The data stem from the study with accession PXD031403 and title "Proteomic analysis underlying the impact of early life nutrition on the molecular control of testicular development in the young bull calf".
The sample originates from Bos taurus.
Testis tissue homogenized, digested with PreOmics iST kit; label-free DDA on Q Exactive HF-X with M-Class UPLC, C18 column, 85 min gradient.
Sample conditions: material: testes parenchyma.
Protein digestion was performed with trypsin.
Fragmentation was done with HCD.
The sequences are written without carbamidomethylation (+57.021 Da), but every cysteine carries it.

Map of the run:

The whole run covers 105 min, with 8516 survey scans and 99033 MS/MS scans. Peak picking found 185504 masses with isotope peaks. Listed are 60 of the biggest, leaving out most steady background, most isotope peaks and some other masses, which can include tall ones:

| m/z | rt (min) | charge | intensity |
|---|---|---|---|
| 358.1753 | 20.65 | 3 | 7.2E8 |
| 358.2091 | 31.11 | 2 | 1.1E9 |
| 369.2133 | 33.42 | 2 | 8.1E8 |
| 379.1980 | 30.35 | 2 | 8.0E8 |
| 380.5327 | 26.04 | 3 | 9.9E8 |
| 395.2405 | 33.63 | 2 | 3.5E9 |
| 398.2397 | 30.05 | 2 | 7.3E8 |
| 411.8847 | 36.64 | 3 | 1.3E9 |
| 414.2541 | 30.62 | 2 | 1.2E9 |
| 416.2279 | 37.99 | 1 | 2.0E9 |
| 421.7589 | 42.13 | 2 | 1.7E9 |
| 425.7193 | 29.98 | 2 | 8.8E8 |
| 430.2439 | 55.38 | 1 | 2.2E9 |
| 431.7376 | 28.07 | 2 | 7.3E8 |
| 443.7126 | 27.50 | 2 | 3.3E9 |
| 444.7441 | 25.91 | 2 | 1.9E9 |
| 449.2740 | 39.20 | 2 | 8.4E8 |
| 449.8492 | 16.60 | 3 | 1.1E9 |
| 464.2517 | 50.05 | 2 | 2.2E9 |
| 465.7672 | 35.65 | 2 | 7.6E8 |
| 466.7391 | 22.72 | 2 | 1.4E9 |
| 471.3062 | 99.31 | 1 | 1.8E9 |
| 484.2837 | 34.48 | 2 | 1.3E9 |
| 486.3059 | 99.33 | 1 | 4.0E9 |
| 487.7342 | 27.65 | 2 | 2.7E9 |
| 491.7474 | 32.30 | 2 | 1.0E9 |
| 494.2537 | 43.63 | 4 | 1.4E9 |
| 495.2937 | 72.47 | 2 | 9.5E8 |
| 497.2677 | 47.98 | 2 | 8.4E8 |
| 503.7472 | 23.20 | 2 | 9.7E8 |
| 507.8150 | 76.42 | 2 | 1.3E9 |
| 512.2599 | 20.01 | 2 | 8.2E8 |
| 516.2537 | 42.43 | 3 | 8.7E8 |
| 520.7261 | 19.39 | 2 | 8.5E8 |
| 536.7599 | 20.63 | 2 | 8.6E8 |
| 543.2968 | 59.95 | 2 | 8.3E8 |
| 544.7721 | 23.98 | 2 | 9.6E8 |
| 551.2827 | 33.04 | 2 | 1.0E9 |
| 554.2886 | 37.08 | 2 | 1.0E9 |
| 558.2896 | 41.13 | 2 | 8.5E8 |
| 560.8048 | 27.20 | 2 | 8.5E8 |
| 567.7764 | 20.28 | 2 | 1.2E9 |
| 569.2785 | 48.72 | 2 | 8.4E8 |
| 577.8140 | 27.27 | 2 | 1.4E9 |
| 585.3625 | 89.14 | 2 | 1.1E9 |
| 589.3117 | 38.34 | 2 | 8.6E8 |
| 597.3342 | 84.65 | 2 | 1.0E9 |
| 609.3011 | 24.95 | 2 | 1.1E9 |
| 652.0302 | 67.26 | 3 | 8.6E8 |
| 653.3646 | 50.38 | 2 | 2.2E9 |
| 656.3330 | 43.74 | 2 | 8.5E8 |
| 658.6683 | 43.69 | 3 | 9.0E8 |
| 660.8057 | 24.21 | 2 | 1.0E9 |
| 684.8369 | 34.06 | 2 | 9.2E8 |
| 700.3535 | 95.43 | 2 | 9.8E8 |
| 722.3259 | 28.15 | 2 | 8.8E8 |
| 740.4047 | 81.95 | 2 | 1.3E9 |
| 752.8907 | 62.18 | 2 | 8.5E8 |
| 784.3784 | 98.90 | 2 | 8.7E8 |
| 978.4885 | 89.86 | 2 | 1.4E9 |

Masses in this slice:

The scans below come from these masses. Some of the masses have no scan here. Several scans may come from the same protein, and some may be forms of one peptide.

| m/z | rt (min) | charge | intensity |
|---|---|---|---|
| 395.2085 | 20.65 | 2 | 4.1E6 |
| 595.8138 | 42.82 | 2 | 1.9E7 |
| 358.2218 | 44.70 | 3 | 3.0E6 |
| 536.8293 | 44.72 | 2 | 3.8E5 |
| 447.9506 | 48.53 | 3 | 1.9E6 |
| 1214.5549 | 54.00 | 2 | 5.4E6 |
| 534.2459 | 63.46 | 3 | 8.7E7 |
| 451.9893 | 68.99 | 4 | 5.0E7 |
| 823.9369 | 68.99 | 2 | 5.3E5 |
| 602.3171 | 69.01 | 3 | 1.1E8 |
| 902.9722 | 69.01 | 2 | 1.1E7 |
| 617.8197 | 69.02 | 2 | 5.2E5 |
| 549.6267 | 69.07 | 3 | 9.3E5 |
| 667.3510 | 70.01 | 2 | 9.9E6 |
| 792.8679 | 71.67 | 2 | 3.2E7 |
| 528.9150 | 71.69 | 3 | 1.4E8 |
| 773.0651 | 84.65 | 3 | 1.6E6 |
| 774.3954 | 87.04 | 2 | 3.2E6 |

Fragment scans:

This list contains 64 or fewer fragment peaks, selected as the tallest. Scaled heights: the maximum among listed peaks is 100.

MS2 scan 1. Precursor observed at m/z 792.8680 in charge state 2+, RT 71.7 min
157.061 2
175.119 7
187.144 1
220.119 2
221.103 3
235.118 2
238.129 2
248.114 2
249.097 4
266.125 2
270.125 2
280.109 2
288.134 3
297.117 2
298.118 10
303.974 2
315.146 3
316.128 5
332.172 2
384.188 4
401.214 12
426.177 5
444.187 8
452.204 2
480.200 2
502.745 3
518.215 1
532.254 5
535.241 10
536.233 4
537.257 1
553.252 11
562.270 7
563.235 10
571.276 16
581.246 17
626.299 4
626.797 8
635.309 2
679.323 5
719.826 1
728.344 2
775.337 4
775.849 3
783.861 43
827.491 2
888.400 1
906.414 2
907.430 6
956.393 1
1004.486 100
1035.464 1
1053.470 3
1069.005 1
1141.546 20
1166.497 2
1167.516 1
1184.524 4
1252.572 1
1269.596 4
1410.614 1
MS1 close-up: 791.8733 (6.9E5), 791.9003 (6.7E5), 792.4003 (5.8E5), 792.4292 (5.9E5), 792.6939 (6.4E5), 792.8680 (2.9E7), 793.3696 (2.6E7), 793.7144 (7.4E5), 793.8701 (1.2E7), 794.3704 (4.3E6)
Possible identities:
1. EWQHPDLFMPER, probability 0.99
Fragment ions: 175.119 y1, 401.214 y3, 532.254 y4, 679.323 y5, 907.430 y7, 1004.486 y8, 502.745 y8^2+, 1141.546 y9, 571.276 y9^2+, 1269.596 y10, 635.309 y10^2+, 728.344 y11^2+, 316.128 b2, 444.187 b3, 581.246 b4, 906.414 b7, 1053.470 b8, 1184.524 b9, 1410.614 b11, 384.188 y3-NH3, 562.270 y9-H2O^2+, 1252.572 y10-NH3, 626.299 y10-H2O^2+, 626.797 y10-NH3^2+, 719.826 y11-NH3^2+, 298.118 b2-H2O, 426.177 b3-H2O, 563.235 b4-H2O, 888.400 b7-H2O, 1035.464 b8-H2O, 1166.497 b9-H2O, 288.134 a2, 553.252 a4, 783.861 parent-H2O^2+, 235.118 internal HP, 238.129 internal QH-CO, 266.125 internal QH, 315.146 internal WQ, 452.204 internal WQH

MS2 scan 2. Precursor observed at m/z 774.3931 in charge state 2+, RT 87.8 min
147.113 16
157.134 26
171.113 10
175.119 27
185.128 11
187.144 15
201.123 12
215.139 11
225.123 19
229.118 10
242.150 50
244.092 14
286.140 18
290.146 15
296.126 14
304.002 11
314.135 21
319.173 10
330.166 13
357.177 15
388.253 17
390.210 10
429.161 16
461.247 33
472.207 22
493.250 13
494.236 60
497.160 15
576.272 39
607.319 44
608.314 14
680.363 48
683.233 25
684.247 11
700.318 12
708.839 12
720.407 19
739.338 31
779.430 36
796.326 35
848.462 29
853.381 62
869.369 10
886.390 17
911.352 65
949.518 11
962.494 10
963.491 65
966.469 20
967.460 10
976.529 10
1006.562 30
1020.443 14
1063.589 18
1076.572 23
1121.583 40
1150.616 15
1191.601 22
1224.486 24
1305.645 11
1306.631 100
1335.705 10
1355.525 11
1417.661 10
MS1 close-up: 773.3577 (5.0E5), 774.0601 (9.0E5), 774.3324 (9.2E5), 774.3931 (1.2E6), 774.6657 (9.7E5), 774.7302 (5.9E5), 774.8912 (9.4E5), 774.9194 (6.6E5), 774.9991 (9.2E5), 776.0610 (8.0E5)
Possible identities:
1. IQDDIDQIIGFN(+0.98)R, probability 0.90
Fragment ions: 175.119 y1, 290.146 y2, 494.236 y4, 607.319 y5, 720.407 y6, 848.462 y7, 963.491 y8, 1076.572 y9, 1191.601 y10, 1306.631 y11, 242.150 b2, 357.177 b3, 472.207 b4, 700.318 b6, 1417.661 y12-NH3, 708.839 y12-H2O^2+, 225.123 b2-NH3

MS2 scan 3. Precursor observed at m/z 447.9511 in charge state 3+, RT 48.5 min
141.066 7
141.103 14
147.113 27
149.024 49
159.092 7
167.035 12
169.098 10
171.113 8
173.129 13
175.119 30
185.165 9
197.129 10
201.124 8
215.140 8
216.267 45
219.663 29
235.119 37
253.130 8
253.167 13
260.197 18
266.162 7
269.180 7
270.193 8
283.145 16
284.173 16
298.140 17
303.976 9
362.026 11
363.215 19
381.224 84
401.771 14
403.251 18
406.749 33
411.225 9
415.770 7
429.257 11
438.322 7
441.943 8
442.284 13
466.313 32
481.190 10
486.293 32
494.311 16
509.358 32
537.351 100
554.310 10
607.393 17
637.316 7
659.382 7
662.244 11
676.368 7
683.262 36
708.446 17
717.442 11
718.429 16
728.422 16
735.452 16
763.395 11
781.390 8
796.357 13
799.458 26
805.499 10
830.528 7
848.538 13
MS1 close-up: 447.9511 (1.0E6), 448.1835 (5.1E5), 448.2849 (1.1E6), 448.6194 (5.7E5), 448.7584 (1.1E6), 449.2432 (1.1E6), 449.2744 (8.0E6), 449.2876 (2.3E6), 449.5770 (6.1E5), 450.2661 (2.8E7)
Possible identities:
1. IRPVAPTLIPHK, probability 0.99
Fragment ions: 147.113 y1, 284.173 y2, 381.224 y3, 494.311 y4, 607.393 y5, 708.446 y6, 805.499 y7, 403.251 y7^2+, 270.193 b2, 466.313 b4, 537.351 b5, 269.180 b5^2+, 735.452 b7, 848.538 b8, 266.162 y2-H2O, 363.215 y3-H2O, 253.167 b2-NH3, 175.119 b3-H2O^2+, 717.442 b7-H2O, 718.429 b7-NH3, 830.528 b8-H2O, 415.770 b8-H2O^2+, 438.322 a4, 509.358 a5, 441.943 parent-H2O^3+, 141.103 internal AP-CO, 169.098 internal AP, 171.113 internal VA, 197.129 internal PV, 215.140 internal TL, 235.119 internal PH

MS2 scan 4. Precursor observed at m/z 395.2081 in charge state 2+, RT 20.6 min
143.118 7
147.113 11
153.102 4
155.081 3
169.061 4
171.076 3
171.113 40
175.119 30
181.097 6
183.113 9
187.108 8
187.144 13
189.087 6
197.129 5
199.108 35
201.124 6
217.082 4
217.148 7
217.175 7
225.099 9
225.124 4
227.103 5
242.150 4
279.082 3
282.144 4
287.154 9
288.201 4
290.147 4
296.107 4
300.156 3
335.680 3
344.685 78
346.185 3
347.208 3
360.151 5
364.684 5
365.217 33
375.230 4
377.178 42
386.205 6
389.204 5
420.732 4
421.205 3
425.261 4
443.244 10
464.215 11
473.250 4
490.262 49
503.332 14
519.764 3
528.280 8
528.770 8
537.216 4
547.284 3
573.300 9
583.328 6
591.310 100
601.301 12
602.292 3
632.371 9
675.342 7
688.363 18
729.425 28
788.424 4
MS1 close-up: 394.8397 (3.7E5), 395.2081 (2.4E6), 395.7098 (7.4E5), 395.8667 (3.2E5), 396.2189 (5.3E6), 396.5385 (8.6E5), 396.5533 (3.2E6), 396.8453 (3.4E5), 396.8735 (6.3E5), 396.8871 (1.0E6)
Possible identities:
1. TPTISDR, probability 0.99
Fragment ions: 175.119 y1, 290.147 y2, 377.178 y3, 490.262 y4, 591.310 y5, 688.363 y6, 344.685 y6^2+, 199.108 b2, 300.156 b3, 360.151 y3-NH3, 573.300 y5-H2O, 287.154 y5-H2O^2+, 335.680 y6-H2O^2+, 181.097 b2-H2O, 282.144 b3-H2O, 171.113 a2, 386.205 parent-H2O^2+, 183.113 internal IS-H2O, 201.124 internal IS

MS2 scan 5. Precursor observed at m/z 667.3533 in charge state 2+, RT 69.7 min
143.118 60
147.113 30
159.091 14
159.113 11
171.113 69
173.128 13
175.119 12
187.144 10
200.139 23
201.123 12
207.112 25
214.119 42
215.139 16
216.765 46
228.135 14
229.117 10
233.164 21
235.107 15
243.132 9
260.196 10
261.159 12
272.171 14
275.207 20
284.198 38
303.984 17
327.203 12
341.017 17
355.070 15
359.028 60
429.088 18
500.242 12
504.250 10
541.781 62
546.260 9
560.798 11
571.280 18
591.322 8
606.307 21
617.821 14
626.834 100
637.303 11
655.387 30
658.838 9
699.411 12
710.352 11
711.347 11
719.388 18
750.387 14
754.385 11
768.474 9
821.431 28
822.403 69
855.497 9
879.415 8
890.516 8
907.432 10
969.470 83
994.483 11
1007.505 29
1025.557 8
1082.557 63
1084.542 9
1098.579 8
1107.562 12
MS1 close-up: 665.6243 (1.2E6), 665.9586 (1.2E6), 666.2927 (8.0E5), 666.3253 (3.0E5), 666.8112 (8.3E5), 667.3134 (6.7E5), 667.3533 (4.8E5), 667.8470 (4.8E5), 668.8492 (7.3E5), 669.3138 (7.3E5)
Possible identities:
1. VNLWALHHSEK, probability 0.99
Fragment ions: 147.113 y1, 500.242 y4, 637.303 y5, 750.387 y6, 821.431 y7, 1007.505 y8, 504.250 y8^2+, 560.798 y9^2+, 617.821 y10^2+, 214.119 b2, 327.203 b3, 658.838 parent-NH3^2+, 159.091 imm(W)

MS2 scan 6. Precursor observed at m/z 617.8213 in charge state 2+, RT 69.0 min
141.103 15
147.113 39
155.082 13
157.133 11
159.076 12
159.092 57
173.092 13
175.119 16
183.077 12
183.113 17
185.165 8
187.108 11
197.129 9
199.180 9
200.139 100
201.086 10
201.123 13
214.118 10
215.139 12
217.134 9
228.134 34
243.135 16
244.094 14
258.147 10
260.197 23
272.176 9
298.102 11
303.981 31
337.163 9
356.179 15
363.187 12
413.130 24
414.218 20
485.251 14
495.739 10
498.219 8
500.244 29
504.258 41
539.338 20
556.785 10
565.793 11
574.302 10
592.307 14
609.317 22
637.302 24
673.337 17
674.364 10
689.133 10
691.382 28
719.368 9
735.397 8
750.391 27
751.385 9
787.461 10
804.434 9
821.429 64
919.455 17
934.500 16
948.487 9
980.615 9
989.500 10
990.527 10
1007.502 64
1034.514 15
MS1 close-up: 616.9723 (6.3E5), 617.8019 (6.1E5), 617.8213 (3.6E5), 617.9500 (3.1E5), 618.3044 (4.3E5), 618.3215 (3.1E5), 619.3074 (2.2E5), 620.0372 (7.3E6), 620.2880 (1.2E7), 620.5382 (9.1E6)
Against scan 5, this peptide measures about 99.06 Da lighter. Shared peaks include scan 5's y1, y4, y5, y6, y7, y8 and y8^2+. Moved by the same mass: that scan's b3 to 228.134 (b2 here).
Possible identities:
1. NLWALHHSEK, probability 0.99
Fragment ions: 147.113 y1, 363.187 y3, 500.244 y4, 637.302 y5, 750.391 y6, 821.429 y7, 1007.502 y8, 504.258 y8^2+, 228.134 b2, 414.218 b3, 485.251 b4, 735.397 b6, 258.147 y2-H2O, 989.500 y8-H2O, 495.739 y8-NH3^2+, 200.139 a2, 609.317 parent-NH3^2+, 159.092 imm(W)

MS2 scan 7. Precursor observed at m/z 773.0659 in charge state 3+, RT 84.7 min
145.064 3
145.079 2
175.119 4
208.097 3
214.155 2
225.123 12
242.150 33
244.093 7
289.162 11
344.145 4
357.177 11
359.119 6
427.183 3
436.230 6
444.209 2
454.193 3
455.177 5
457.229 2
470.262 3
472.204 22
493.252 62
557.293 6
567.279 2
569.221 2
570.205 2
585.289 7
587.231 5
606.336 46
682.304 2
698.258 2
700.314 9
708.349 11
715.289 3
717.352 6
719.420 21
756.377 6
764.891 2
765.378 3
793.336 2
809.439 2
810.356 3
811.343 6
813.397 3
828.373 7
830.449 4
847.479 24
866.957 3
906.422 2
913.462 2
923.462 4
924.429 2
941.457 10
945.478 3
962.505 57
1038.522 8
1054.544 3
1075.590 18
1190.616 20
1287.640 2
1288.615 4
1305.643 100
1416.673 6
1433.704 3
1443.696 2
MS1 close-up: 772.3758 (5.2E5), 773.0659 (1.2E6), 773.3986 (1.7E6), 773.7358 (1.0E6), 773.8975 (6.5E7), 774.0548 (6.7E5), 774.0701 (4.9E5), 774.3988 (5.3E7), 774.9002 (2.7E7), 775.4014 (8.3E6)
Compared with scan 2, the neutral mass is about 769.40 Da heavier. The peaks in common include that scan's b2, b3, b4, b6 and y1.
Possible identities:
1. IQDDIDQIIGFNRTPTISDR, probability 0.99
Fragment ions: 175.119 y1, 809.439 y14^2+, 866.957 y15^2+, 1038.522 y18^2+, 242.150 b2, 357.177 b3, 472.204 b4, 585.289 b5, 700.314 b6, 828.373 b7, 941.457 b8, 1054.544 b9, 764.891 b13^2+, 225.123 b2-NH3, 454.193 b4-H2O, 455.177 b4-NH3, 567.279 b5-H2O, 682.304 b6-H2O, 810.356 b7-H2O, 811.343 b7-NH3, 924.429 b8-NH3, 756.377 b13-NH3^2+, 214.155 a2, 444.209 a4, 557.293 a5, 913.462 a8, 344.145 internal DDI, 359.119 internal QDD, 470.262 internal IDQI

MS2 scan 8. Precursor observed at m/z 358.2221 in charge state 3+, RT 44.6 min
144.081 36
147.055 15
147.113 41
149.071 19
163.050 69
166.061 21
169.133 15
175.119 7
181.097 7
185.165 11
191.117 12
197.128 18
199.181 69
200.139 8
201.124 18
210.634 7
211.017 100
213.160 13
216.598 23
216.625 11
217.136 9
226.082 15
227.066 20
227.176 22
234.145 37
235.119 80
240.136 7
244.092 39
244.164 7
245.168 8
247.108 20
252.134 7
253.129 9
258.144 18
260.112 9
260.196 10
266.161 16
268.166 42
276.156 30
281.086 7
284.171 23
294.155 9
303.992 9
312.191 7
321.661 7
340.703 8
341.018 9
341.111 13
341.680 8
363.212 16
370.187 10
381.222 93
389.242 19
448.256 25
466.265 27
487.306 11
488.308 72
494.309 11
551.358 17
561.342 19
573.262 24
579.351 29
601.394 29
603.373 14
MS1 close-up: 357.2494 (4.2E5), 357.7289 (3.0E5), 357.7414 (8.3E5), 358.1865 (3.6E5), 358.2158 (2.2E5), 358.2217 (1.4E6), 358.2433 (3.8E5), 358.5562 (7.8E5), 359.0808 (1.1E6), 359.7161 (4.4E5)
Relative to scan 3, this peptide measures about 269.19 Da lighter. Shared peaks include that scan's y1, y2, y3 and y4. Shifted by that mass: that scan's b4 to 197.128 (b2 here), b5 to 268.166 (b3 here), b7 to 466.265 (b5 here), b8 to 579.351 (b6 here).
Possible identities:
1. PVAPTLIPHK, probability 0.99
Fragment ions: 147.113 y1, 284.171 y2, 381.222 y3, 191.117 y3^2+, 494.309 y4, 488.308 y9^2+, 197.128 b2, 268.166 b3, 466.265 b5, 579.351 b6, 266.161 y2-H2O, 363.212 y3-H2O, 448.256 b5-H2O, 561.342 b6-H2O, 169.133 a2, 551.358 a6, 312.191 internal PTL

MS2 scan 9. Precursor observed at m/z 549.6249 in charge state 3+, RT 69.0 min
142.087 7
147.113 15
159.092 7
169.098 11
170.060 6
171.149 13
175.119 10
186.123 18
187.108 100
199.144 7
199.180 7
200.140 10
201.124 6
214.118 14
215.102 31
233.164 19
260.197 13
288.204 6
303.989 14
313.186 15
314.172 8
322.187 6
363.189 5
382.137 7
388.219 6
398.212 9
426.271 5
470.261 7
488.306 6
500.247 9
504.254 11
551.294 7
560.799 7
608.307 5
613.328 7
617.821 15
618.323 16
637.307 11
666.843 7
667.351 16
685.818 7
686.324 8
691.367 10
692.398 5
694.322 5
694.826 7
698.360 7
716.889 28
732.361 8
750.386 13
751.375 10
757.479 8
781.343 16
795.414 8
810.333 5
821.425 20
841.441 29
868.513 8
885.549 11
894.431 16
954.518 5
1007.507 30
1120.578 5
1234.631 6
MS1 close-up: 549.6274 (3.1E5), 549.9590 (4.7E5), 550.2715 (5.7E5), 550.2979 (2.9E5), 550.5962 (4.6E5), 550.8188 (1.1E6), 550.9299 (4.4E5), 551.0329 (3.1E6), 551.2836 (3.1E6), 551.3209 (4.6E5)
Against scan 5, this peptide measures about 313.16 Da heavier. Recurring here: that scan's y4, y5, y6, y7, y8, y8^2+, y9^2+ and y10^2+.
Possible identities:
1. DVVVNLWALHHSEK, probability 0.99
Fragment ions: 147.113 y1, 363.189 y3, 500.247 y4, 637.307 y5, 750.386 y6, 821.425 y7, 1007.507 y8, 504.254 y8^2+, 1120.578 y9, 560.799 y9^2+, 1234.631 y10, 617.821 y10^2+, 667.351 y11^2+, 716.889 y12^2+, 215.102 b2, 314.172 b3, 187.108 a2, 171.149 internal VV-CO, 186.123 internal VN-CO, 199.144 internal VV, 214.118 internal VN, 313.186 internal VVN, 322.187 internal ALH, 426.271 internal VVNL, 159.092 imm(W), 618.323 y10^2+ iso1

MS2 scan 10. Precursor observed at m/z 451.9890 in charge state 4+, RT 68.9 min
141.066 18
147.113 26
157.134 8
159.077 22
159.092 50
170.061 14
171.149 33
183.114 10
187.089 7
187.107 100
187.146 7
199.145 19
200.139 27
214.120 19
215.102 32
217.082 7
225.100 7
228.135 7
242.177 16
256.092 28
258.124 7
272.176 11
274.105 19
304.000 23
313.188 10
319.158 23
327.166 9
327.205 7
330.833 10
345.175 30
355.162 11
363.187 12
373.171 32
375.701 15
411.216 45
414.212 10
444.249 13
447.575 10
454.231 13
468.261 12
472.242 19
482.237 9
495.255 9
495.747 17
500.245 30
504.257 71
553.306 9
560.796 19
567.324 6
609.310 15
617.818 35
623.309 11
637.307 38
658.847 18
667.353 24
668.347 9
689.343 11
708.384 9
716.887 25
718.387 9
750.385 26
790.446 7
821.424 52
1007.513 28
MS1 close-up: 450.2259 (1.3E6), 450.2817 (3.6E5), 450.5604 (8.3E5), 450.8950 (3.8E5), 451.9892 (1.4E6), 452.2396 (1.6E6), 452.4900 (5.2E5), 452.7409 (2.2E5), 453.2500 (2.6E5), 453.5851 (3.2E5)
Relative to scan 9, this peptide measures about 158.07 Da heavier. Shared peaks include scan 9's y6, y7, y8, y8^2+, y9^2+, y10^2+, y11^2+ and y12^2+. Shifted by that mass: scan 9's b2 to 373.171 (b4 here), b3 to 472.242 (b5 here).
Possible identities:
1. GTDVVVNLWALHHSEK, probability 0.99
Fragment ions: 147.113 y1, 363.187 y3, 500.245 y4, 637.307 y5, 319.158 y5^2+, 750.385 y6, 375.701 y6^2+, 821.424 y7, 411.216 y7^2+, 1007.513 y8, 504.257 y8^2+, 560.796 y9^2+, 617.818 y10^2+, 667.353 y11^2+, 716.887 y12^2+, 159.077 b2, 274.105 b3, 373.171 b4, 472.242 b5, 345.175 y3-H2O, 482.237 y4-H2O, 495.255 y8-H2O^2+, 495.747 y8-NH3^2+, 609.310 y10-NH3^2+, 658.847 y11-NH3^2+, 708.384 y12-NH3^2+, 141.066 b2-H2O, 256.092 b3-H2O, 355.162 b4-H2O, 454.231 b5-H2O, 553.306 b6-H2O, 171.149 internal VV-CO, 187.107 internal DV-CO, 199.145 internal VV, 200.139 internal NL-CO, 214.120 internal VN, 215.102 internal DV, 217.082 internal TD, 225.100 internal HS, 228.135 internal NL, 258.124 internal WA, 313.188 internal VVN, 327.205 internal VNL, 414.212 internal NLW, 159.092 imm(W)

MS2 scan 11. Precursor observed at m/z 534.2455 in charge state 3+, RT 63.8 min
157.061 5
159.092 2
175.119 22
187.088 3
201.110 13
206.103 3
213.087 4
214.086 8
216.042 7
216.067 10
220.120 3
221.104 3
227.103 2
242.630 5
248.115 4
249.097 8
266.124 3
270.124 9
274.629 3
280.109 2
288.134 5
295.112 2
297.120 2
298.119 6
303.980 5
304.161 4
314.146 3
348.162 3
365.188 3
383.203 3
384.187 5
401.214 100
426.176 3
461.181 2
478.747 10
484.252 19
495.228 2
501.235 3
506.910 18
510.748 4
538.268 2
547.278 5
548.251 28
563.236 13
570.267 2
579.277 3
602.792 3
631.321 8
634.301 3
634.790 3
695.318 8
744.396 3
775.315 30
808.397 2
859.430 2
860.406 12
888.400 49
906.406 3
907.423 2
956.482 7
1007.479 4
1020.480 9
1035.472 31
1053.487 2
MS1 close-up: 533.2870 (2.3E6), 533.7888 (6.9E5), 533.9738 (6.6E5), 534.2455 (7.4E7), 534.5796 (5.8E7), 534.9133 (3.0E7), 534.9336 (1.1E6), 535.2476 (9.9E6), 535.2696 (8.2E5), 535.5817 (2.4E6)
Compared with scan 1, this peptide measures about 15.99 Da heavier. Recurring here: that scan's b7, b8, y1 and y3. Moved by the same mass, divided by the ion's charge: that scan's y4 to 548.251, y5 to 695.318, y8 to 1020.480, y8^2+ to 510.748, y9^2+ to 579.277.
Possible identities:
1. EWQHPDLFM(+15.99)PER, probability 0.99
Fragment ions: 175.119 y1, 304.161 y2, 401.214 y3, 201.110 y3^2+, 548.251 y4, 274.629 y4^2+, 695.318 y5, 348.162 y5^2+, 808.397 y6, 1020.480 y8, 510.748 y8^2+, 579.277 y9^2+, 906.406 b7, 1053.487 b8, 383.203 y3-H2O, 384.187 y3-NH3, 484.252 y4-CH4SO, 242.630 y4-CH4SO^2+, 631.321 y5-CH4SO, 859.430 y7-CH4SO, 956.482 y8-CH4SO, 478.747 y8-CH4SO^2+, 547.278 y9-CH4SO^2+, 570.267 y9-H2O^2+, 634.301 y10-H2O^2+, 634.790 y10-NH3^2+, 298.119 b2-H2O, 426.176 b3-H2O, 563.236 b4-H2O, 775.315 b6-H2O, 888.400 b7-H2O, 1035.472 b8-H2O, 288.134 a2, 213.087 internal PD, 227.103 internal PE, 266.124 internal QH, 295.112 internal FM(+15.99), 159.092 imm(W)

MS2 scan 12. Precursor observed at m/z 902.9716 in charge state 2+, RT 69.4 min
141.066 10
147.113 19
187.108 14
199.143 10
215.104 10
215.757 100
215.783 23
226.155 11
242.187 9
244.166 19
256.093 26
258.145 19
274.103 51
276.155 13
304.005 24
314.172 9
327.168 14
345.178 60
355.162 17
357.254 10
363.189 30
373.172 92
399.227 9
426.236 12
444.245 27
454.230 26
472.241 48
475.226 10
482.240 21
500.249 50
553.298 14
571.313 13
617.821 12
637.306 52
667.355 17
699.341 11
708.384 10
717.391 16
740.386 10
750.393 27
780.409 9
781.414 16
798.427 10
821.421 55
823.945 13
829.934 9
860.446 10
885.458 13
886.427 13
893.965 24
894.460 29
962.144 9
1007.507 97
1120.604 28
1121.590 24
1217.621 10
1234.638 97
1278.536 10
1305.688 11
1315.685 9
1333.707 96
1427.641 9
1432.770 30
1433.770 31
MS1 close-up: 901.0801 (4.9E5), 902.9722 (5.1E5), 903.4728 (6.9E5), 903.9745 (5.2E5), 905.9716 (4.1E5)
Same neutral mass as scan 10, at another charge. The peaks in common include that scan's y3, y4, y5, y6, y7, y8, y10^2+ and y11^2+.
Possible identities:
1. GTDVVVNLWALHHSEK, probability 0.99
Fragment ions: 147.113 y1, 276.155 y2, 363.189 y3, 500.249 y4, 637.306 y5, 750.393 y6, 821.421 y7, 1007.507 y8, 1120.604 y9, 1234.638 y10, 617.821 y10^2+, 1333.707 y11, 667.355 y11^2+, 1432.770 y12, 823.945 y14^2+, 274.103 b3, 373.172 b4, 472.241 b5, 571.313 b6, 798.427 b8, 1305.688 b12, 829.934 b15^2+, 258.145 y2-H2O, 345.178 y3-H2O, 482.240 y4-H2O, 1217.621 y10-NH3, 1315.685 y11-H2O, 708.384 y12-NH3^2+, 141.066 b2-H2O, 256.093 b3-H2O, 355.162 b4-H2O, 454.230 b5-H2O, 553.298 b6-H2O, 781.414 b8-NH3, 444.245 a5, 893.965 parent-H2O^2+, 894.460 parent-NH3^2+, 187.108 internal DV-CO, 199.143 internal VV, 215.104 internal DV, 314.172 internal DVV, 1433.770 y12 iso1

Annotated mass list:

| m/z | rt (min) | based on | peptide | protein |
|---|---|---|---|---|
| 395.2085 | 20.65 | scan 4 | TPTISDR | CYP17A1 |
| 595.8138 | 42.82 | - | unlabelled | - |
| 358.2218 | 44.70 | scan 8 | PVAPTLIPHK | CYP17A1 |
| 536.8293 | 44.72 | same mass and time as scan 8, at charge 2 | PVAPTLIPHK | CYP17A1 |
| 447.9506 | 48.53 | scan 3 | IRPVAPTLIPHK | CYP17A1 |
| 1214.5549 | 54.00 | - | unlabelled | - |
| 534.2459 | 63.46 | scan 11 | EWQHPDLFM(+15.99)PER | CYP17A1 |
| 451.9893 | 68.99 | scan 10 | GTDVVVNLWALHHSEK | CYP17A1 |
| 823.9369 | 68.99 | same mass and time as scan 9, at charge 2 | DVVVNLWALHHSEK | CYP17A1 |
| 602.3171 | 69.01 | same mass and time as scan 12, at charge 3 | GTDVVVNLWALHHSEK | CYP17A1 |
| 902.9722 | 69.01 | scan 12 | GTDVVVNLWALHHSEK | CYP17A1 |
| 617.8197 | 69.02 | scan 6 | NLWALHHSEK | CYP17A1 |
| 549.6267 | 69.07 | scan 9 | DVVVNLWALHHSEK | CYP17A1 |
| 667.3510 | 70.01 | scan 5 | VNLWALHHSEK | CYP17A1 |
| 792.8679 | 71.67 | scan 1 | EWQHPDLFMPER | CYP17A1 |
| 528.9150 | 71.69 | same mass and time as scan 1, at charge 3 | EWQHPDLFMPER | CYP17A1 |
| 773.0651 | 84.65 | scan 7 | IQDDIDQIIGFNRTPTISDR | CYP17A1 |
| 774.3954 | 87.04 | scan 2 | IQDDIDQIIGFN(+0.98)R | CYP17A1 |

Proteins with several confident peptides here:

- Scans 1, 2, 3, 4, 5, 6, 7, 8, 9, 10, 11 and 12: 10 peptides of Steroid 17-alpha-hydroxylase/17,20 lyase (CYP17A1, P05185). These scans cover residues 328-347, 363-374 and 389-416 of its 509 residues.